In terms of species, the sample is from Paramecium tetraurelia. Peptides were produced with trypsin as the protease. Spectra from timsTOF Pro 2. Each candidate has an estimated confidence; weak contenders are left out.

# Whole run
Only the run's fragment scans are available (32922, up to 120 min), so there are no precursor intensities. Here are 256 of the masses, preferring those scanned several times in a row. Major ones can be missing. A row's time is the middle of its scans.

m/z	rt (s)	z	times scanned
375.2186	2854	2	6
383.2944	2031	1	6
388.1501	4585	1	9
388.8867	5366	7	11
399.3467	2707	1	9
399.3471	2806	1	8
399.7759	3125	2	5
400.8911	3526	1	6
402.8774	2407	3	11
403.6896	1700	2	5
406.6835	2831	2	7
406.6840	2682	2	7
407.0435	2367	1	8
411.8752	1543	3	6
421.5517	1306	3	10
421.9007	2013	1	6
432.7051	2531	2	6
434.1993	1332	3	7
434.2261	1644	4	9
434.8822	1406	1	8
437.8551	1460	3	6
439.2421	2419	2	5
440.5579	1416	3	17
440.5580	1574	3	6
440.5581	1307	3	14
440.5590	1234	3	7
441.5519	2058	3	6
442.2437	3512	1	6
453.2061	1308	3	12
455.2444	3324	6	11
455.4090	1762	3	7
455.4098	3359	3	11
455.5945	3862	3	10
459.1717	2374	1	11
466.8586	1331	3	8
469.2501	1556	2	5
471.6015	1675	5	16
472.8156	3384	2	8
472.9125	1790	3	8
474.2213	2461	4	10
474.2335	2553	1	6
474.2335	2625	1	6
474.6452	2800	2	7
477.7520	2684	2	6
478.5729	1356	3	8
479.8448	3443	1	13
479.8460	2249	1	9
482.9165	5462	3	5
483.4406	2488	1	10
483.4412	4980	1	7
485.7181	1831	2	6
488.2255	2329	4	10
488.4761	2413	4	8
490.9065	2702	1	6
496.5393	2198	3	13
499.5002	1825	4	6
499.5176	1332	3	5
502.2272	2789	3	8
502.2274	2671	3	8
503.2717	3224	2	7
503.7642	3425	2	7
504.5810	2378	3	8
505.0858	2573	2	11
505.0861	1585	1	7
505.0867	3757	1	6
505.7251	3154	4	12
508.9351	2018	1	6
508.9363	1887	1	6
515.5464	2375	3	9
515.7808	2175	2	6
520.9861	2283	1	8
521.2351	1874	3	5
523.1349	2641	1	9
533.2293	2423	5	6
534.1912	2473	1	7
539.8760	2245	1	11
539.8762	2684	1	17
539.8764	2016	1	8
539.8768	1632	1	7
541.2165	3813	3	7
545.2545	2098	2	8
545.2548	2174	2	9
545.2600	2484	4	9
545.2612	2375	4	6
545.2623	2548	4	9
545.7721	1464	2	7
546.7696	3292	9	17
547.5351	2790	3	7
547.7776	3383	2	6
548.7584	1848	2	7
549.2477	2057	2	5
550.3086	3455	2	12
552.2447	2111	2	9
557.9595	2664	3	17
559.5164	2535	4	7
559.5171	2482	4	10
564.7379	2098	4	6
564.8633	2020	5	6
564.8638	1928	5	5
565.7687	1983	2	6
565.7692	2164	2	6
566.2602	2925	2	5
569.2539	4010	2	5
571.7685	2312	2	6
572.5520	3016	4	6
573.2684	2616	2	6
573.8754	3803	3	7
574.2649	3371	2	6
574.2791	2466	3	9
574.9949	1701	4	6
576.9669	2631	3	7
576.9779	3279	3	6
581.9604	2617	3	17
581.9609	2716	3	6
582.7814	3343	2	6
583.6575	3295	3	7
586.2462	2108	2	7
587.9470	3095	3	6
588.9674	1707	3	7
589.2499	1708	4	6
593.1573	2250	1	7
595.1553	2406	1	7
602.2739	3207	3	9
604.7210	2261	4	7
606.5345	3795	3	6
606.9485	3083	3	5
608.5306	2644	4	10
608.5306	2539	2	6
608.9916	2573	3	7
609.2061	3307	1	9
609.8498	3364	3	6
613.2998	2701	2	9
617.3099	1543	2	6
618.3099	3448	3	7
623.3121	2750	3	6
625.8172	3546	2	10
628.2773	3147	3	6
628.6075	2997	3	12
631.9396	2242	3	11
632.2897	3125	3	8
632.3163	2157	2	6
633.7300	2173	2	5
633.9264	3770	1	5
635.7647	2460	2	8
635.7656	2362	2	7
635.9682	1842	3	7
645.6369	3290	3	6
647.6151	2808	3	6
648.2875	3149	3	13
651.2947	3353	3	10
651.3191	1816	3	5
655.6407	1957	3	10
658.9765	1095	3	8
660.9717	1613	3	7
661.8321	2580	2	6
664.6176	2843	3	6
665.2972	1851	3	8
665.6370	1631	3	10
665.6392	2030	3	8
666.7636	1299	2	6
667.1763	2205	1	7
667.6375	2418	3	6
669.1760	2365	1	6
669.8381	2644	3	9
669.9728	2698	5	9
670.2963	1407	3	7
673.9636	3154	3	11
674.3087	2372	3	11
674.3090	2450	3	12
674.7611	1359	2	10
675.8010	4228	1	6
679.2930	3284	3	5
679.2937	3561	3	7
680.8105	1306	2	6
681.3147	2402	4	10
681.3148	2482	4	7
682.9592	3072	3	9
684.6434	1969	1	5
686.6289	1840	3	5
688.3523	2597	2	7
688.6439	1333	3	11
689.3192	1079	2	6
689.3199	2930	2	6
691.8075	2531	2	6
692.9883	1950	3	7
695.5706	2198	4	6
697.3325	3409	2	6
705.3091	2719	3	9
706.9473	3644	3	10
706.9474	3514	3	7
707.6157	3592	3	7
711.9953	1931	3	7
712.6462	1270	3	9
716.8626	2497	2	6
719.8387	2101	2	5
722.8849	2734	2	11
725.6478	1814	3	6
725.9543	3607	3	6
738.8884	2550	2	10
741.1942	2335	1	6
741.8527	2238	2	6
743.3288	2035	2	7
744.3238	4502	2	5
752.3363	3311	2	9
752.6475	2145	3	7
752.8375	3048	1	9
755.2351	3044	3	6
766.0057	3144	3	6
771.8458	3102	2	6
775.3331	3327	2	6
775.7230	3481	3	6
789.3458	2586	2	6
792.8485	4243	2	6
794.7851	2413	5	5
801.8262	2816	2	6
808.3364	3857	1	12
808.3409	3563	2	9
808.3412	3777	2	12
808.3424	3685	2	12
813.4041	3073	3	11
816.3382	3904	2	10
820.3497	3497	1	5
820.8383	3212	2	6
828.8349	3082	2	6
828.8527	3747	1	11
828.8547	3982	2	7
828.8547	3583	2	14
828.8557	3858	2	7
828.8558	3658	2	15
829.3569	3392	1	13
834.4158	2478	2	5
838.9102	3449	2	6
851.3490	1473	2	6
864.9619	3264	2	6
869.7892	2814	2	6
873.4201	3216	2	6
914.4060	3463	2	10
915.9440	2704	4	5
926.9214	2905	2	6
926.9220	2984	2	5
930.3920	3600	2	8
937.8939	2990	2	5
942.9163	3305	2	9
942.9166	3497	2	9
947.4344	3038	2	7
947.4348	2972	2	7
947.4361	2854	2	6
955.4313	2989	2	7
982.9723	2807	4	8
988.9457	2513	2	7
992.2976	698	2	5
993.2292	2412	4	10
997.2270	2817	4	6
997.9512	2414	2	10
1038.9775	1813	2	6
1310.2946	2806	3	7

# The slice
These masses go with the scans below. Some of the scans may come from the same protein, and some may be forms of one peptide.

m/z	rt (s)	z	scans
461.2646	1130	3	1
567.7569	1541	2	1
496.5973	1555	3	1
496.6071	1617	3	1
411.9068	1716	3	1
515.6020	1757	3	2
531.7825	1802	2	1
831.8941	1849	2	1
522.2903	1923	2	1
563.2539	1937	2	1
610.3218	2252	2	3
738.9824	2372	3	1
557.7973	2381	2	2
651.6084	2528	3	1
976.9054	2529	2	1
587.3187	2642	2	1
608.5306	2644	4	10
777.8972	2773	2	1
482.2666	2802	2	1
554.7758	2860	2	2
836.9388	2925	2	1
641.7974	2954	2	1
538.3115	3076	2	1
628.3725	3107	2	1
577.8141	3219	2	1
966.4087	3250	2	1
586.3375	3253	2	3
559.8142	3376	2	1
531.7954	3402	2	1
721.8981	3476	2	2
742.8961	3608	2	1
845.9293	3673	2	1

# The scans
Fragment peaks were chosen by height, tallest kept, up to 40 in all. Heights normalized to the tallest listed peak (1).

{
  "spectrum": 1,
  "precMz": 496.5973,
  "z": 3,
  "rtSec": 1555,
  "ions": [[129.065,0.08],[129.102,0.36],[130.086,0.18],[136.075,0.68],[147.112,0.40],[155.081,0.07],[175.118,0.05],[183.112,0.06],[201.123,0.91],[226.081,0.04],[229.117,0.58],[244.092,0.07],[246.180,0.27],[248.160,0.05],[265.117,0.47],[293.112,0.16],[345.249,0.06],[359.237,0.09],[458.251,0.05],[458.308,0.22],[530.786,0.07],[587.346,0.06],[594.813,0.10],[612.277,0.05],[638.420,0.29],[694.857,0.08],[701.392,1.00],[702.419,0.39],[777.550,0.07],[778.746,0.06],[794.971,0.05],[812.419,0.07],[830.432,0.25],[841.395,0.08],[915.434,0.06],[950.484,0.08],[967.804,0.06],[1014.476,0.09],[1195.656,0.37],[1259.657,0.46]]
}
Peak labels: 147.112: y1 +K; 246.180: y2 +V; 345.249: y3 +V; 702.419: y6 +PM(ox)I; 530.786: y9 2+ +DDK; 594.813: y11 2+ +GA; 1259.657: y12 +A; 694.857: y13 2+ +E; 229.117: b2 +VE; 129.102: y1-H2O; 130.086: y1-NH3; 638.420: y6-CH4SO; 1195.656: y12-CH4SO; 201.123: a2; 129.065: int. AG; 244.092: int. GAD
Putative peptide: VEAGADDKPM(ox)IVVK
Estimated confidence: 99%

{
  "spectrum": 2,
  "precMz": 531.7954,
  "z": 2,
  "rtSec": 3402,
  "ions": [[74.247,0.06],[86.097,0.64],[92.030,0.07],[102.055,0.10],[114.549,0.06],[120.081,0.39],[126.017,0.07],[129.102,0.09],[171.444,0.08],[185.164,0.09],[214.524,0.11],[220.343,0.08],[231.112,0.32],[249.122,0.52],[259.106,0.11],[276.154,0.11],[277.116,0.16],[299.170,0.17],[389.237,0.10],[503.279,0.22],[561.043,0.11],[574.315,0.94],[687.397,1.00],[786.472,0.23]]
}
Peak labels: 276.154: y2 +EK; 389.237: y3 +L; 503.279: y4 +N; 574.315: y5 +A; 687.397: y6 +L; 786.472: y7 +V; 277.116: b2 +EF; 129.102: y1-H2O; 259.106: b2-H2O; 102.055: a1; 249.122: a2; 299.170: int. LAN; 86.097: imm(L/I); 120.081: imm(F)
Putative peptide: EFVLANLEK
Estimated confidence: 99%

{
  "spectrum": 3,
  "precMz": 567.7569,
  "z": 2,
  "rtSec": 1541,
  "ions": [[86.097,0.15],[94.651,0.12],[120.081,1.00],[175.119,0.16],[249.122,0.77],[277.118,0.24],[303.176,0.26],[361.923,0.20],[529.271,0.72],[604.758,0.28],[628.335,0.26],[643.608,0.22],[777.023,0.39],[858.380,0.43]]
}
Peak labels: 175.119: y1 +R; 303.176: y2 +Q; 529.271: y4 +PE; 628.335: y5 +V; 858.380: y7 +DD; 277.118: b2 +FE; 249.122: a2; 120.081: imm(F)
Putative peptide: FEDDVPEQR
Estimated confidence: 99%

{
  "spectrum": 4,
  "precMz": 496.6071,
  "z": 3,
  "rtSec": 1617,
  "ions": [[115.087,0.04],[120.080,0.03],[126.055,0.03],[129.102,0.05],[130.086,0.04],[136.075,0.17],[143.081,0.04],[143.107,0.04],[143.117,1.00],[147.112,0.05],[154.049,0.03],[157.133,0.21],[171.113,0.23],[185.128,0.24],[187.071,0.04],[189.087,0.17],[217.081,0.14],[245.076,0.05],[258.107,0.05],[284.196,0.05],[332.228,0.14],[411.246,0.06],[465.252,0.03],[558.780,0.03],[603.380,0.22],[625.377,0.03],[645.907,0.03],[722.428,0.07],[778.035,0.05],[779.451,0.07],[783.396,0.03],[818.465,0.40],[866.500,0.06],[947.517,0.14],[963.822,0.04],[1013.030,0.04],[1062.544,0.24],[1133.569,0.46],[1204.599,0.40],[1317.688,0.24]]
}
Peak labels: 147.112: y1 +K; 332.228: y3 +GK; 603.380: y6 +GTI; 818.465: y8 +SQ; 947.517: y9 +E; 1062.544: y10 +D; 1133.569: y11 +A; 1204.599: y12 +A; 1317.688: y13 +L; 171.113: b2 +GI; 284.196: b3 +L; 129.102: y1-H2O; 130.086: y1-NH3; 465.252: y9-H2O 2+; 558.780: y11-NH3 2+; 143.117: a2; 115.087: int. AA-CO; 143.081: int. AA; 157.133: int. LA-CO; 185.128: int. LA; 187.071: int. AD; 245.076: int. DE; 258.107: int. AAD
Putative peptide: GILAADESQGTIGKK
Estimated confidence: 99%
Probable second peptide in the scan: SEYDESGPTIVHR/3 at m/z 497.24, with 217.081: b2; 411.246: y3; 625.377: y5; 722.428: y6; 779.451: y7

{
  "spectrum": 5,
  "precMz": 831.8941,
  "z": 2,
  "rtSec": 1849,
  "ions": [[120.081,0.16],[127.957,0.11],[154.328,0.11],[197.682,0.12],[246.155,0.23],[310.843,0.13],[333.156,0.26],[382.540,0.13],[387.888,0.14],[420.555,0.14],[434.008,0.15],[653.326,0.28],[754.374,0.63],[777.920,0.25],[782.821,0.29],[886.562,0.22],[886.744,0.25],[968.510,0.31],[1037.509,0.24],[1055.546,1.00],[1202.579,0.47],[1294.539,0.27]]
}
Peak labels: 653.326: y5; 754.374: y6 +T; 968.510: y8 +TI; 1055.546: y9 +S; 1202.579: y10 +M(ox); 333.156: b3 +FGQ; 120.081: imm(F)
Putative peptide: FGQQM(ox)STITTNYQK
Estimated confidence: 90%

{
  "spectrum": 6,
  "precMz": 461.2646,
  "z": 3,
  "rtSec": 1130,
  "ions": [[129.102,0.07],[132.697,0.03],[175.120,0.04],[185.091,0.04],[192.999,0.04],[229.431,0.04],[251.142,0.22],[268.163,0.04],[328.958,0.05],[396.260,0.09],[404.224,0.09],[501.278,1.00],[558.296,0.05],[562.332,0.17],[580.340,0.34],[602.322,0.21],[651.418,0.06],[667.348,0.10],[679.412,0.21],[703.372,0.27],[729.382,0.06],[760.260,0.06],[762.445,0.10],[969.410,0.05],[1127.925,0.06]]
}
Peak labels: 175.120: y1 +R; 404.224: y3 +TQ; 501.278: y4 +P; 251.142: y4 2+; 602.322: y5 +T; 703.372: y6 +T; 396.260: b4; 580.340: b6 +PS; 679.412: b7 +V; 562.332: b6-H2O; 762.445: b8-H2O; 651.418: a7; 185.091: int. PS; 268.163: int. PVA
Putative peptide: KPVAPSVTTPTQR
Estimated confidence: 99%

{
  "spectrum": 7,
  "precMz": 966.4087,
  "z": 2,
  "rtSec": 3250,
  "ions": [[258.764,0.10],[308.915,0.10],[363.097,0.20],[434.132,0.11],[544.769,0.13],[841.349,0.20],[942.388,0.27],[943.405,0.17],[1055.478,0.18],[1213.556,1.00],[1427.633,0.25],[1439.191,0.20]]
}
Peak labels: 841.349: y7; 942.388: y8 +T; 1055.478: y9 +L; 1213.556: y11 +SA; 1427.633: y13 +DV; 363.097: b3 +C(cam)SD; 434.132: b4 +A
Putative peptide: C(cam)SDAADVSALTSANC(cam)FDK
Estimated confidence: 90%

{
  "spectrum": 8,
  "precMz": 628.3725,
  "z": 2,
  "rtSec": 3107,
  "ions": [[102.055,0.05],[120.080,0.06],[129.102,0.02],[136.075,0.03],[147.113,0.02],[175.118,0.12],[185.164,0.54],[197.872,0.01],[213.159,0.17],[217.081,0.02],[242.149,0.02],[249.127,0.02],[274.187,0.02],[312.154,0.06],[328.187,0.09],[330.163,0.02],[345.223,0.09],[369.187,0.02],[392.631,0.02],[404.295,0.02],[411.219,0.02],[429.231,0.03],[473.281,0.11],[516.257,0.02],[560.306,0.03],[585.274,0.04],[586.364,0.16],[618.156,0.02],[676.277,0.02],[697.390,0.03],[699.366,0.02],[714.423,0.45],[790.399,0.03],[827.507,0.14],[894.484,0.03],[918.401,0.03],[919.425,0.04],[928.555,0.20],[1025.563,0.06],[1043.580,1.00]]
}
Peak labels: 175.118: y1 +R; 274.187: y2 +V; 345.223: y3 +A; 473.281: y4 +Q; 586.364: y5 +L; 714.423: y6 +Q; 827.507: y7 +L; 928.555: y8 +T; 1043.580: y9 +D; 213.159: b2 +VI; 328.187: b3 +D; 429.231: b4 +T; 697.390: y6-NH3; 1025.563: y9-H2O; 411.219: b4-H2O; 894.484: b8-NH3; 185.164: a2; 217.081: int. DT; 242.149: int. LQ; 312.154: int. IDT-H2O; 330.163: int. IDT
Putative peptide: VIDTLQLQAVR
Estimated confidence: 99%

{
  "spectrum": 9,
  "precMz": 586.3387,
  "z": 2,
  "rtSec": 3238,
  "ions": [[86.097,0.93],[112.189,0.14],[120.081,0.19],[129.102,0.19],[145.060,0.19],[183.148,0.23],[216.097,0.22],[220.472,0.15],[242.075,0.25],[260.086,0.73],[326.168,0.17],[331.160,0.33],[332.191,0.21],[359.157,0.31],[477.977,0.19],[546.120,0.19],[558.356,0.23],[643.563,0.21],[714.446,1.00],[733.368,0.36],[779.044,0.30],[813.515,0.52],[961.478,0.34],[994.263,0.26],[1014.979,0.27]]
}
Peak labels: 332.191: y3 +ANK; 558.356: y5 +LI; 714.446: y7 +GV; 813.515: y8 +V; 145.060: b2 +GS; 260.086: b3 +D; 359.157: b4 +V; 129.102: y1-H2O; 242.075: b3-H2O; 331.160: a4; 86.097: imm(L/I)
Putative peptide: GSDVVGVLIANK
Estimated confidence: 99%

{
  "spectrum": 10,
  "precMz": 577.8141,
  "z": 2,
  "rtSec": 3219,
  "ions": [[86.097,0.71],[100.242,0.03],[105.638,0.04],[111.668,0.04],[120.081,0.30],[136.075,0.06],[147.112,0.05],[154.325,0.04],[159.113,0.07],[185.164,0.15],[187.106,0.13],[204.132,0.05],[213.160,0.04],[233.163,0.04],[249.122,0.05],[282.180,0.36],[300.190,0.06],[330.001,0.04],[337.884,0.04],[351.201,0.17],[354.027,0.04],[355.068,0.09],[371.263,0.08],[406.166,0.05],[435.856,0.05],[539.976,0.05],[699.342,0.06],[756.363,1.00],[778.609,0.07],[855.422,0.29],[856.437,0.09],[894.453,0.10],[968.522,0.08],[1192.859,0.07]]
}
Peak labels: 147.112: y1 +K; 204.132: y2 +G; 351.201: y3 +F; 699.342: y7; 756.363: y8 +G; 855.422: y9 +V; 968.522: y10 +L; 187.106: b2 +VS; 300.190: b3 +L; 282.180: b3-H2O; 159.113: a2; 185.164: int. LV-CO; 213.160: int. LV; 86.097: imm(L/I); 120.081: imm(F); 136.075: imm(Y)
Putative peptide: VSLVGGYGAFGK
Estimated confidence: 99%

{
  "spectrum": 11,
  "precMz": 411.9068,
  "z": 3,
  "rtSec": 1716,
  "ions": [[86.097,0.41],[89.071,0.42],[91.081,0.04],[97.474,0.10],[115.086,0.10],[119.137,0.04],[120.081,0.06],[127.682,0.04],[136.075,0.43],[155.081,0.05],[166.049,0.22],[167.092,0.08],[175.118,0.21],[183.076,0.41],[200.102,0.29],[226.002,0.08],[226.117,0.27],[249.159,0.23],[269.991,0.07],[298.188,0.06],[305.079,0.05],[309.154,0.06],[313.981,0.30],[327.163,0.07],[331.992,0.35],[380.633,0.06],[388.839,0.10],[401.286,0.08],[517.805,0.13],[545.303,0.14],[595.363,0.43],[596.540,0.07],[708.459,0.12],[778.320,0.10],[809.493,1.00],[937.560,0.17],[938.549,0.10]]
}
Peak labels: 175.118: y1 +R; 401.286: y3 +IL; 595.363: y4 +H(cam); 298.188: y4 2+; 708.459: y5 +I; 809.493: y6 +T; 937.560: y7 +Q; 517.805: y8 2+ +P; 200.102: b2 +AQ; 183.076: b2-NH3; 226.117: int. QP; 309.154: int. PQT-H2O; 327.163: int. PQT; 86.097: imm(L/I)
Putative peptide: AQPQTIH(cam)ILR
Estimated confidence: 90%

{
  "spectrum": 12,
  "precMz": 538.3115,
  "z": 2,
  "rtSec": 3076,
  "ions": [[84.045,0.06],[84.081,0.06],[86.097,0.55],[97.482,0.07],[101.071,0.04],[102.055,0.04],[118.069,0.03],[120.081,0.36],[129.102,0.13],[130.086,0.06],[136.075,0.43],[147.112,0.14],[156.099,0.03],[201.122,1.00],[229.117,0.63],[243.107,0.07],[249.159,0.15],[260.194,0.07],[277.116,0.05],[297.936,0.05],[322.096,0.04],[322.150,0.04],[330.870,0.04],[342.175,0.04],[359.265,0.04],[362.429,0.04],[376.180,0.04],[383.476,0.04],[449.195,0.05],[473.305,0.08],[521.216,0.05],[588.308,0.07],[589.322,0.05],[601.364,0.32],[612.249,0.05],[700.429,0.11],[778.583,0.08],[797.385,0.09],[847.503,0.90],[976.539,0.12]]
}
Peak labels: 147.112: y1 +K; 260.194: y2 +L; 359.265: y3 +V; 473.305: y4 +N; 601.364: y5 +Q; 700.429: y6 +V; 847.503: y7 +F; 976.539: y8 +E; 229.117: b2 +VE; 376.180: b3 +F; 129.102: y1-H2O; 130.086: y1-NH3; 201.122: a2; 243.107: int. QN; 277.116: int. EF; 342.175: int. VQN; 84.045: imm(E-H2O); 84.081: imm(K-NH3); 86.097: imm(L/I); 101.071: imm(Q); 102.055: imm(E); 120.081: imm(F)
Putative peptide: VEFVQNVLK
Estimated confidence: 99%

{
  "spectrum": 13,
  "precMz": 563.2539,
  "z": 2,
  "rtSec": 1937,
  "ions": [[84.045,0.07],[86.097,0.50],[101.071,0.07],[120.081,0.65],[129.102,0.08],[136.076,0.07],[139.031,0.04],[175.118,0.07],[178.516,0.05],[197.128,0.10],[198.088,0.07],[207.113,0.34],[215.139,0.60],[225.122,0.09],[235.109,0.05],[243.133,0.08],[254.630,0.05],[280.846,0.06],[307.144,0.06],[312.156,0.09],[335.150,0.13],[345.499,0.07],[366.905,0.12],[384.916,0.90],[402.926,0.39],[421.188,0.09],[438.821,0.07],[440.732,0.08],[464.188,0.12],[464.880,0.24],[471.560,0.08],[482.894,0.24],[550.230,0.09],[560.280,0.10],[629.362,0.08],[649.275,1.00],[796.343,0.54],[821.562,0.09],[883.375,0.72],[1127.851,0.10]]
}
Peak labels: 175.118: y1 +R; 335.150: y2 +C(cam); 464.188: y3 +E; 649.275: y5 +GQ; 796.343: y6 +F; 883.375: y7 +S; 243.133: b2 +EL; 225.122: b2-H2O; 312.156: b3-H2O; 215.139: a2; 207.113: int. SF-CO; 235.109: int. SF; 84.045: imm(E-H2O); 86.097: imm(L/I); 101.071: imm(Q); 120.081: imm(F)
Putative peptide: ELSFGQEC(cam)R
Estimated confidence: 99%

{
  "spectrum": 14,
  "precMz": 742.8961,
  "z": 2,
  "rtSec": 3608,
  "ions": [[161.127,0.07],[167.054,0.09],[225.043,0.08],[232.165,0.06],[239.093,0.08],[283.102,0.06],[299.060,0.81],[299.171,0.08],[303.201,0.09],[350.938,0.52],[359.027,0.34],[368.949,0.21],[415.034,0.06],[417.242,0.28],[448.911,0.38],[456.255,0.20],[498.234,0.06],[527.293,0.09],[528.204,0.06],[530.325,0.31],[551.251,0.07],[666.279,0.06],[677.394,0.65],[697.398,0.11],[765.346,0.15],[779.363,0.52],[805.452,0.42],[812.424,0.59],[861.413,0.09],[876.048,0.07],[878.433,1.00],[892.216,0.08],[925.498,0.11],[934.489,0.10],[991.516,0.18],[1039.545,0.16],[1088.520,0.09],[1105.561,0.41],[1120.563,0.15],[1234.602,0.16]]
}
Peak labels: 456.255: y4; 527.293: y5 +A; 697.398: y7 +GI; 812.424: y8 +D; 1039.545: y10 +NL; 299.171: b3 +LGQ
Putative peptide: LGQFNLDGIAPSPR
Estimated confidence: 90%

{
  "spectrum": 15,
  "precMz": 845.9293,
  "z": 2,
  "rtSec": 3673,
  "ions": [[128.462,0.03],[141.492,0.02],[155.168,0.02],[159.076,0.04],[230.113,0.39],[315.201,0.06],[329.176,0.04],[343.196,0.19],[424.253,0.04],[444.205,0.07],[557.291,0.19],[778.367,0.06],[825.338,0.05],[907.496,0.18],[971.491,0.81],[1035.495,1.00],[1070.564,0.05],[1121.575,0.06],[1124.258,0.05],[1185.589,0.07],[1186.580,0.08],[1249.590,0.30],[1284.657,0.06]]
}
Peak labels: 1035.495: y9; 1249.590: y11 +DV; 159.076: b2 +TG; 230.113: b3 +A; 343.196: b4 +I; 557.291: b6 +VD; 971.491: y9-CH4SO; 1070.564: y10-CH4SO; 1185.589: y11-CH4SO; 1284.657: y12-CH4SO; 424.253: b5-H2O; 315.201: a4
Putative peptide: TGAIVDVPIGM(ox)EM(ox)LGR
Estimated confidence: 90%

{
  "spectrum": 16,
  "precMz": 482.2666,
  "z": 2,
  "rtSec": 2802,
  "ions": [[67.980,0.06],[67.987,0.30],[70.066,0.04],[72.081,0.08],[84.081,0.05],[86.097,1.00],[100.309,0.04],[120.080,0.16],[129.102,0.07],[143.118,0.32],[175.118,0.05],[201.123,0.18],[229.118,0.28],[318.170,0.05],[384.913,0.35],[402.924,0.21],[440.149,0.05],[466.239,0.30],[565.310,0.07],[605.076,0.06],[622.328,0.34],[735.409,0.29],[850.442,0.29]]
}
Peak labels: 175.118: y1 +R; 466.239: y4 +GAY; 565.310: y5 +V; 622.328: y6 +G; 735.409: y7 +L; 850.442: y8 +D; 229.118: b2 +ID; 201.123: a2; 72.081: imm(V); 86.097: imm(L/I)
Putative peptide: IDLGVGAYR
Estimated confidence: 99%

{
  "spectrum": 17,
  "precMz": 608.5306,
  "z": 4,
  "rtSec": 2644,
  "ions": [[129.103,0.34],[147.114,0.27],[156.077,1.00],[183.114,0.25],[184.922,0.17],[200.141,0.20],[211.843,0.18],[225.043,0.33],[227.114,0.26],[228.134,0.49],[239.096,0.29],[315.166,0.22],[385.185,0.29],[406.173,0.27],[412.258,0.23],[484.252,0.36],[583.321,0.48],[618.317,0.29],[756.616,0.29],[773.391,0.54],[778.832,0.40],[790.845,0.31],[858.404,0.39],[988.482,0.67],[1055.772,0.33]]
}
Peak labels: no assignments
Putative peptide: no reliable match

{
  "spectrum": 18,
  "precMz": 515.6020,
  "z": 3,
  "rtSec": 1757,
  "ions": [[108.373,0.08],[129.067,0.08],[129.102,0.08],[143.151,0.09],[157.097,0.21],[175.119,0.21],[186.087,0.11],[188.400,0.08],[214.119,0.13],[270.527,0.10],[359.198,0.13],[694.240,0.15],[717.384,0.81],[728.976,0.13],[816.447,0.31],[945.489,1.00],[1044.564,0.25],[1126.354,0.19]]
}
Peak labels: 175.119: y1 +R; 717.384: y6; 359.198: y6 2+; 816.447: y7 +V; 945.489: y8 +E; 1044.564: y9 +V; 157.097: b2 +VG; 214.119: b3 +G; 129.102: a2; 129.067: int. GA; 186.087: int. GGA
Putative peptide: VGGASEVEVGEIKDR
Estimated confidence: 99%

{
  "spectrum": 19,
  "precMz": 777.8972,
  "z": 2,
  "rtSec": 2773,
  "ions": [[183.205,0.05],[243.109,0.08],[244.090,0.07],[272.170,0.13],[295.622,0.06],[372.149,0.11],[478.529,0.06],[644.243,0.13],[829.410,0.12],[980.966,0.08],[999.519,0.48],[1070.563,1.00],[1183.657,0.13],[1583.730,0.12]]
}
Peak labels: 272.170: y2 +PR; 829.410: y7; 999.519: y9 +GL; 1070.563: y10 +A; 1183.657: y11 +I; 243.109: b3 +GAN; 372.149: b4 +E; 244.090: int. NE
Putative peptide: GANEIAGLTDQNVPR
Estimated confidence: 90%

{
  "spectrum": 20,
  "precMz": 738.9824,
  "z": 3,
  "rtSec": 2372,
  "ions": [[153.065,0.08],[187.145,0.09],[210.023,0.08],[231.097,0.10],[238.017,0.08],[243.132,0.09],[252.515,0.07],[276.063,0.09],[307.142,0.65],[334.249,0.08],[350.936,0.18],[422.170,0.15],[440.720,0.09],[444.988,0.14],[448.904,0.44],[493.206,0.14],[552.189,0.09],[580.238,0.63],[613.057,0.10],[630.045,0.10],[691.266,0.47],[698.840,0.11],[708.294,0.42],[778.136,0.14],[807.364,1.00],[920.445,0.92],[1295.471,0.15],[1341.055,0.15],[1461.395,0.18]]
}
Peak labels: 307.142: y2 +C(cam)K; 422.170: y3 +D; 493.206: y4 +A; 580.238: y5 +S; 708.294: y6 +Q; 807.364: y7 +V; 920.445: y8 +I; 1295.471: b11; 691.266: y6-NH3; 187.145: a2; 231.097: int. TE; 243.132: int. EI; 276.063: int. C(cam)D
Putative peptide: LTATNEC(cam)DC(cam)TEIVQSADC(cam)K
Estimated confidence: 90%

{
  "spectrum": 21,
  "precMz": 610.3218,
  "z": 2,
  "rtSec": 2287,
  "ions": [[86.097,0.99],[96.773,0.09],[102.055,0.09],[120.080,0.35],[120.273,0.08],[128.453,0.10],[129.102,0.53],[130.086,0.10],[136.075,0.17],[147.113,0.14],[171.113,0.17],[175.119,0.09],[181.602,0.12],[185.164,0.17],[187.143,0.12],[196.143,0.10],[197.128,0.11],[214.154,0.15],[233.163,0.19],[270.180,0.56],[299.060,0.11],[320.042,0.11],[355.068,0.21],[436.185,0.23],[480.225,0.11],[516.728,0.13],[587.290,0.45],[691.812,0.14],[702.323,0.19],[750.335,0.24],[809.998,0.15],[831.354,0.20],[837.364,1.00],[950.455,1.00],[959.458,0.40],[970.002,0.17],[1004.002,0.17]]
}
Peak labels: 147.113: y1 +K; 436.185: y3 +C(cam)E; 750.335: y6 +TNV; 837.364: y7 +S; 950.455: y8 +L; 171.113: b2 +IG; 270.180: b3 +V; 129.102: y1-H2O; 130.086: y1-NH3; 86.097: imm(L/I); 102.055: imm(E)
Putative peptide: IGVLSTNVC(cam)EK
Estimated confidence: 95%

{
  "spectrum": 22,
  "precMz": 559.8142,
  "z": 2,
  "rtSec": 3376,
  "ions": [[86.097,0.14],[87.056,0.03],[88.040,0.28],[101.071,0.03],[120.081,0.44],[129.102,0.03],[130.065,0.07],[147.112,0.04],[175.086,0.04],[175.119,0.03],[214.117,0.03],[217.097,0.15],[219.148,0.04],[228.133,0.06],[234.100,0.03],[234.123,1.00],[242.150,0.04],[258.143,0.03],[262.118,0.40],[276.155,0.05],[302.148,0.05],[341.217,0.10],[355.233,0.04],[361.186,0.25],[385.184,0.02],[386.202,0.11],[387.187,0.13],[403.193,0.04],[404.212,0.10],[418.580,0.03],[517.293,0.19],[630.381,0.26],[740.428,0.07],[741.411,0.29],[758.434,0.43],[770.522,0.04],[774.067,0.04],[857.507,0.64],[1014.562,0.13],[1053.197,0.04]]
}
Peak labels: 147.112: y1 +K; 276.155: y2 +E; 404.212: y3 +Q; 517.293: y4 +L; 630.381: y5 +L; 758.434: y6 +Q; 857.507: y7 +V; 262.118: b2 +NF; 361.186: b3 +V; 129.102: y1-H2O; 258.143: y2-H2O; 386.202: y3-H2O; 387.187: y3-NH3; 740.428: y6-H2O; 741.411: y6-NH3; 87.056: a1; 234.123: a2; 228.133: int. VQ; 242.150: int. QL; 341.217: int. VQL; 355.233: int. QLL; 86.097: imm(L/I); 101.071: imm(Q); 120.081: imm(F)
Putative peptide: NFVQLLQEK
Estimated confidence: 99%

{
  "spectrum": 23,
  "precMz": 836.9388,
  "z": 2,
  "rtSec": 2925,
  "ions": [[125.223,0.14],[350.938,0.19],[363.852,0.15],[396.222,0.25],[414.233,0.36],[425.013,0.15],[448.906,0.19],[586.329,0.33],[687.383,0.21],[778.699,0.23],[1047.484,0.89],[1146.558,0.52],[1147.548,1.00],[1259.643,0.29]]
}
Peak labels: 586.329: y5; 687.383: y6 +T; 1047.484: y9 +C(cam)EA; 1146.558: y10 +V; 1259.643: y11 +I; 414.233: b5; 396.222: b5-H2O
Putative peptide: ATAGLIVC(cam)EATPVSQR
Estimated confidence: 90%

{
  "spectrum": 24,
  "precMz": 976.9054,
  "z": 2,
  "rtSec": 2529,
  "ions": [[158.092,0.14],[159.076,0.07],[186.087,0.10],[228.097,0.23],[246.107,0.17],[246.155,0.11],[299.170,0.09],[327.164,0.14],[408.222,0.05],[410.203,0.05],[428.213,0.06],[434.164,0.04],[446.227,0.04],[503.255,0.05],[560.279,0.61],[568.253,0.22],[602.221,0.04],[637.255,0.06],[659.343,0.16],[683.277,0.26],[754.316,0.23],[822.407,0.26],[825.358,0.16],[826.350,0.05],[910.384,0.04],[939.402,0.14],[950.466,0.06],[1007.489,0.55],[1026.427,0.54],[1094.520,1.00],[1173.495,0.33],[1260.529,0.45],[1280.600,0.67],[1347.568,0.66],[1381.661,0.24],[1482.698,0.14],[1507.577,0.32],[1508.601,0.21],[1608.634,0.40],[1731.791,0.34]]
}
Peak labels: 408.222: y3 +NFK; 568.253: y4 +C(cam); 683.277: y5 +D; 754.316: y6 +A; 825.358: y7 +A; 939.402: y8 +N; 1026.427: y9 +S; 1173.495: y10 +F; 1260.529: y11 +S; 1347.568: y12 +S; 1507.577: y13 +C(cam); 1608.634: y14 +T; 159.076: b2 +TG; 246.107: b3 +S; 446.227: b5 +VT; 228.097: b3-H2O; 327.164: b4-H2O; 428.213: b5-H2O; 158.092: int. NA-CO; 186.087: int. NA
Putative peptide: TGSVTC(cam)SSFSNAADC(cam)NFK
Estimated confidence: 99%

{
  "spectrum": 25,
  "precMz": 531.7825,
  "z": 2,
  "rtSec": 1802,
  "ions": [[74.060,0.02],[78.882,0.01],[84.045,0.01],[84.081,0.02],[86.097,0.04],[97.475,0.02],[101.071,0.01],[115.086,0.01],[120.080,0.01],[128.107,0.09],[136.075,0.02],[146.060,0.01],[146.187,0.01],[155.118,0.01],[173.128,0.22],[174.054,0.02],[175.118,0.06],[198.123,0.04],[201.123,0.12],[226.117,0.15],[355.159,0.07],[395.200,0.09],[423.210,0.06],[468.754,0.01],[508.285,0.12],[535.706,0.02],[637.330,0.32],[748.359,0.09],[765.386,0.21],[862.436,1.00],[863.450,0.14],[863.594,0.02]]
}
Peak labels: 175.118: y1 +R; 395.200: y3 +GY; 508.285: y4 +I; 637.330: y5 +E; 765.386: y6 +Q; 862.436: y7 +P; 201.123: b2 +VT; 748.359: y6-NH3; 423.210: y7-NH3 2+; 173.128: a2; 198.123: int. PQ-CO; 226.117: int. PQ; 355.159: int. PQE; 74.060: imm(T); 84.045: imm(E-H2O); 86.097: imm(L/I); 101.071: imm(Q); 136.075: imm(Y)
Putative peptide: VTPQEIGYR
Estimated confidence: 99%

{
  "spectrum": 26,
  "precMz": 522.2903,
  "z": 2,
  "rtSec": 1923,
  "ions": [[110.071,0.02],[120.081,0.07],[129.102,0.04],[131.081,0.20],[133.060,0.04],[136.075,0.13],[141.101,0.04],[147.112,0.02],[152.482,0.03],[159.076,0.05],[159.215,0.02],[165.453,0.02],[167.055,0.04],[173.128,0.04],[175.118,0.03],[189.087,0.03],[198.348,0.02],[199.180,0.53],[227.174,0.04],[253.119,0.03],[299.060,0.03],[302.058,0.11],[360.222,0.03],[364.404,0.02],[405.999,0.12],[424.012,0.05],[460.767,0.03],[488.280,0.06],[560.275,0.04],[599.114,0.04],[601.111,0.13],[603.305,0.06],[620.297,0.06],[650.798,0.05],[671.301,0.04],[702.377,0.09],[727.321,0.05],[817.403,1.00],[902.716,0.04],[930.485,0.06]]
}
Peak labels: 147.112: y1 +K; 360.222: y3 +NV; 488.280: y4 +Q; 603.305: y5 +D; 702.377: y6 +V; 817.403: y7 +D; 930.485: y8 +I; 227.174: b2 +LI; 129.102: y1-H2O; 199.180: a2
Putative peptide: LIDVDQNVK
Estimated confidence: 99%

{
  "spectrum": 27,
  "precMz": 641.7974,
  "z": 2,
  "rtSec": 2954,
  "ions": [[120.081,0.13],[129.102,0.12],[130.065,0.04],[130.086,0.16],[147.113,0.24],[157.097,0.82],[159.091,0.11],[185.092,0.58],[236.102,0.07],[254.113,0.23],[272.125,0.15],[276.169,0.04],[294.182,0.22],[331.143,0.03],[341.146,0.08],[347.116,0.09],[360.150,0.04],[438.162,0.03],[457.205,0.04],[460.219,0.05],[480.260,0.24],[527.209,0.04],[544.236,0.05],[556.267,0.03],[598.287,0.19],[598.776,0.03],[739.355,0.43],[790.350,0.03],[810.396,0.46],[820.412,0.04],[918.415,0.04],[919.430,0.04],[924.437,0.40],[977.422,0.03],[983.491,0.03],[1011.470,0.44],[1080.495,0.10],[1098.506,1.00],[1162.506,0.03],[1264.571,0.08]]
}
Peak labels: 147.113: y1 +K; 294.182: y2 +F; 480.260: y3 +W; 739.355: y5 +VC(cam); 810.396: y6 +A; 924.437: y7 +N; 1011.470: y8 +S; 1098.506: y9 +S; 598.287: y10 2+ +P; 185.092: b2 +SP; 272.125: b3 +S; 544.236: b6 +SNA; 129.102: y1-H2O; 130.086: y1-NH3; 276.169: y2-H2O; 1080.495: y9-H2O; 254.113: b3-H2O; 341.146: b4-H2O; 527.209: b6-NH3; 157.097: a2; 331.143: int. AVC(cam); 347.116: int. C(cam)W; 360.150: int. SSNA; 457.205: int. PSSNA; 120.081: imm(F); 159.091: imm(W)
Putative peptide: SPSSNAVC(cam)WFK
Estimated confidence: 99%

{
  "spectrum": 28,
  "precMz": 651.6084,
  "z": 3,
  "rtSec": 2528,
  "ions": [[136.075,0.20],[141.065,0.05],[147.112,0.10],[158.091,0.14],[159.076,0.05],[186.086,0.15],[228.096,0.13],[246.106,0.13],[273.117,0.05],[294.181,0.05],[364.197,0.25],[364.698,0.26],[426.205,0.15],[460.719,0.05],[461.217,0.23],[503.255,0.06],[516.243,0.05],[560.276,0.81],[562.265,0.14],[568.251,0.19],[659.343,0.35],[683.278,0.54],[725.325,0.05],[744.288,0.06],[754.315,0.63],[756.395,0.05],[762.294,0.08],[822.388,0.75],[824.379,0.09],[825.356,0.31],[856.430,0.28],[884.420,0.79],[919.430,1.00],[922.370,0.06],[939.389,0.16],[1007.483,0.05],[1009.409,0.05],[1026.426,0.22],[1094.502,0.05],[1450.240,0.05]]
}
Same neutral mass as scan 24, in a different charge state and at about the same time. Recurring here: scan 24's b2, b3, y4, y5, y6, y7, y8 and y9.
Peak labels: 147.112: y1 +K; 294.181: y2 +F; 568.251: y4 +C(cam)N; 683.278: y5 +D; 754.315: y6 +A; 825.356: y7 +A; 939.389: y8 +N; 1026.426: y9 +S; 159.076: b2 +TG; 246.106: b3 +S; 922.370: y8-NH3; 1009.409: y9-NH3; 141.065: b2-H2O; 228.096: b3-H2O; 273.117: int. SNA
Putative peptide: TGSVTC(cam)SSFSNAADC(cam)NFK
Estimated confidence: 99%

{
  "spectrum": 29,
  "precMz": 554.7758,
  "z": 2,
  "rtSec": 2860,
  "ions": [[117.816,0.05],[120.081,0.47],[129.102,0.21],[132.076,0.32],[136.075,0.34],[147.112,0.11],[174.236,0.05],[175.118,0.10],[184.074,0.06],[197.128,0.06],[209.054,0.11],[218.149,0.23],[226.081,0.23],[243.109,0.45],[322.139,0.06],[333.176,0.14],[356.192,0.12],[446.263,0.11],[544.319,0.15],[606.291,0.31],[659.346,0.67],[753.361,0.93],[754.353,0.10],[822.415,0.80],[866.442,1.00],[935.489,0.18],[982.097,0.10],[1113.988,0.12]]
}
Peak labels: 147.112: y1 +K; 218.149: y2 +A; 333.176: y3 +D; 446.263: y4 +I; 606.291: y5 +C(cam); 753.361: y6 +F; 866.442: y7 +L; 243.109: b2 +NQ; 356.192: b3 +L; 129.102: y1-H2O; 226.081: b2-NH3; 120.081: imm(F)
Putative peptide: NQLFC(cam)IDAK
Estimated confidence: 99%

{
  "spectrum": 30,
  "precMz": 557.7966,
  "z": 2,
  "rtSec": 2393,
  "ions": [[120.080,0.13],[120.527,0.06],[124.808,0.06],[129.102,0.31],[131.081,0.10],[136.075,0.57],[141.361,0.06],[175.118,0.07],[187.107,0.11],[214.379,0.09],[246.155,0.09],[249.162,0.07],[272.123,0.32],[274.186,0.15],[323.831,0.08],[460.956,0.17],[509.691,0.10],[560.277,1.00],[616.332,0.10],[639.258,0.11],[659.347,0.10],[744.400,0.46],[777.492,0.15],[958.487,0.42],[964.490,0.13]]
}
Peak labels: 175.118: y1 +R; 274.186: y2 +V; 616.332: y5 +NLD; 744.400: y6 +Q; 958.487: y8 +DV; 272.123: b3 +GVD; 129.102: a2
Putative peptide: GVDVQNLDVR
Estimated confidence: 99%

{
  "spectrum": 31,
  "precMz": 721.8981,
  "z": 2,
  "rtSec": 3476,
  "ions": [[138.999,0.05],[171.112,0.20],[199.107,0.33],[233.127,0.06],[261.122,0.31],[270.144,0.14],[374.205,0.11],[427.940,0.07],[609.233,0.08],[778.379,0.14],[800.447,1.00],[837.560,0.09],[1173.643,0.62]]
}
Peak labels: 800.447: y7; 1173.643: y10 +PYI; 199.107: b2 +TP; 270.144: b3 +A; 171.112: a2; 233.127: int. PY-CO; 261.122: int. PY; 374.205: int. PYI
Putative peptide: TPAPYIPTELNVK
Estimated confidence: 90%

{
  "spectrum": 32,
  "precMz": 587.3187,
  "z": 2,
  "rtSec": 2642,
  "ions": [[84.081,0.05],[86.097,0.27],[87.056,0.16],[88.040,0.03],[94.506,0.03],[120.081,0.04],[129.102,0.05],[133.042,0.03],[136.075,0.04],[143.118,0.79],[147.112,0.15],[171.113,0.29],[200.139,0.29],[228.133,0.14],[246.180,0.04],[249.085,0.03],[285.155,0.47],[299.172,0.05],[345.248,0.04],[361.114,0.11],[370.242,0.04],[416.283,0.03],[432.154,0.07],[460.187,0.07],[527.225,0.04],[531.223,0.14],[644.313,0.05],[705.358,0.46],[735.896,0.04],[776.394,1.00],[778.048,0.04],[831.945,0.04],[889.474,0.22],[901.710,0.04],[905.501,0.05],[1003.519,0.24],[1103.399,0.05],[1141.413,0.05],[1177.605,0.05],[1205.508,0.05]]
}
Peak labels: 147.112: y1 +K; 246.180: y2 +V; 345.248: y3 +V; 416.283: y4 +A; 705.358: y6 +C(cam)E; 776.394: y7 +A; 889.474: y8 +L; 1003.519: y9 +N; 171.113: b2 +GI; 285.155: b3 +N; 129.102: y1-H2O; 143.118: a2; 200.139: int. IN-CO; 228.133: int. IN; 299.172: int. NLA; 361.114: int. AC(cam)E; 432.154: int. AC(cam)EA; 460.187: int. C(cam)EAV; 84.081: imm(K-NH3); 86.097: imm(L/I); 87.056: imm(N); 133.042: imm(C(cam))
Putative peptide: GINLAC(cam)EAVVK
Estimated confidence: 99%

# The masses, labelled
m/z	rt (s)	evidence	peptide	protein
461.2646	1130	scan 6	KPVAPSVTTPTQR	dihydrolipoyllysine-residue succinyltransferase (A0DS30)
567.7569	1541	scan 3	FEDDVPEQR	Plectin/eS10 N-terminal domain-containing protein (A0CXB4)
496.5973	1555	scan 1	VEAGADDKPM(ox)IVVK	Hsp70Pt01
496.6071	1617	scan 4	GILAADESQGTIGKK	Fructose-bisphosphate aldolase (A0EDL8)
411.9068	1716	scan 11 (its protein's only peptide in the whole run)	AQPQTIH(cam)ILR	60S ribosomal protein L18a (A0C0M7) (rests on one peptide)
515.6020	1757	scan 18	VGGASEVEVGEIKDR	Hsp60, putative (Q3SEA5)
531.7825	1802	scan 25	VTPQEIGYR	Fructose-bisphosphate aldolase (A0EDL8)
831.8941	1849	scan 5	FGQQM(ox)STITTNYQK	Proteasome subunit beta (A0CXW8)
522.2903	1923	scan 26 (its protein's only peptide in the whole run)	LIDVDQNVK	Translocon Sec61/SecY plug domain-containing protein (A0CAX5) (rests on one peptide)
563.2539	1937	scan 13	ELSFGQEC(cam)R	Hsp60, putative (Q3SEA5)
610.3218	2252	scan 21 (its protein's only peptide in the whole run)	IGVLSTNVC(cam)EK	Uncharacterized protein (A0BSY2) (rests on one peptide)
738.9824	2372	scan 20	LTATNEC(cam)DC(cam)TEIVQSADC(cam)K	Mini antigen (A0CPM1)
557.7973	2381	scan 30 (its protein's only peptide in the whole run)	GVDVQNLDVR	ER membrane protein complex subunit 3 (A0BIV9) (rests on one peptide)
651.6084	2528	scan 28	TGSVTC(cam)SSFSNAADC(cam)NFK	Mini antigen (A0CPM1)
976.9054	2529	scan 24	TGSVTC(cam)SSFSNAADC(cam)NFK	Mini antigen (A0CPM1)
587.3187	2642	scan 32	GINLAC(cam)EAVVK	Hsp60, putative (Q3SEA5)
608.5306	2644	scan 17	unknown	-
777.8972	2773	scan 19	GANEIAGLTDQNVPR	40S ribosomal protein S6 (A0CU37)
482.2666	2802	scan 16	IDLGVGAYR	Aspartate aminotransferase (A0E429)
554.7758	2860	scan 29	NQLFC(cam)IDAK	Succinate--CoA ligase [ADP-forming] subunit beta, mitochondrial (A0BED7)
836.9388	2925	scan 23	ATAGLIVC(cam)EATPVSQR	NADH:flavin oxidoreductase/NADH oxidase N-terminal domain-containing protein (A0CIU9)
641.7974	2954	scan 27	SPSSNAVC(cam)WFK	Mini antigen (A0CPM1)
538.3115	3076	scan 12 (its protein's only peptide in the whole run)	VEFVQNVLK	Maleylacetoacetate isomerase (A0D086) (rests on one peptide)
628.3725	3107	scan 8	VIDTLQLQAVR	a variant or close relative of Succinate--CoA ligase [ADP-forming] subunit beta, mitochondrial (A0BED7)
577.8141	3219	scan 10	VSLVGGYGAFGK	Uncharacterized protein (A0BT77)
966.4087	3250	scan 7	C(cam)SDAADVSALTSANC(cam)FDK	Mini antigen (A0CPM1)
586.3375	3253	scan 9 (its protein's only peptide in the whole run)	GSDVVGVLIANK	Uncharacterized protein (A0BFS5) (rests on one peptide)
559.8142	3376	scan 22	NFVQLLQEK	Fructose-bisphosphate aldolase (A0EDL8)
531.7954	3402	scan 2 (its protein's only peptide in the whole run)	EFVLANLEK	Nucleoplasmin-like domain-containing protein (A0C0N7) (rests on one peptide)
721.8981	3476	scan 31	TPAPYIPTELNVK	NADH:flavin oxidoreductase/NADH oxidase N-terminal domain-containing protein (A0CIU9)
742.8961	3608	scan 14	LGQFNLDGIAPSPR	Hsp70Pt01
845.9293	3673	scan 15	TGAIVDVPIGM(ox)EM(ox)LGR	ATP synthase subunit alpha (A0DB02)

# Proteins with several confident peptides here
- Scans 1 and 14: 2 peptides of Chromosome undetermined scaffold_33, whole genome shotgun sequence (Hsp70Pt01, Q3SD87). These scans cover residues 94-107 and 457-470 of its 659 residues.
- Scans 4, 22 and 25: 3 peptides of Fructose-bisphosphate aldolase (GSPATT00025729001, A0EDL8). These scans cover residues 24-38, 87-95 and 240-248 of its 359 residues.
- Scans 7, 20, 24, 27 and 28: 4 peptides of Mini antigen (GSPATT00009130001, A0CPM1). These scans cover residues 18-36, 118-146 and 216-233 of its 269 residues.
- Scans 8 and 29: 2 peptides of Succinate--CoA ligase [ADP-forming] subunit beta, mitochondrial (GSPATT00027937001, A0BED7) or of its close relatives.
- Scans 13, 18 and 32: 3 peptides of Hsp60, putative (IBLD0021, Q3SEA5). These scans cover residues 29-37, 143-153 and 405-419 of its 571 residues.
- Scans 23 and 31: 2 peptides of NADH:flavin oxidoreductase/NADH oxidase N-terminal domain-containing protein (GSPATT00007851001, A0CIU9). These scans cover residues 420-432 and 438-453 of its 760 residues.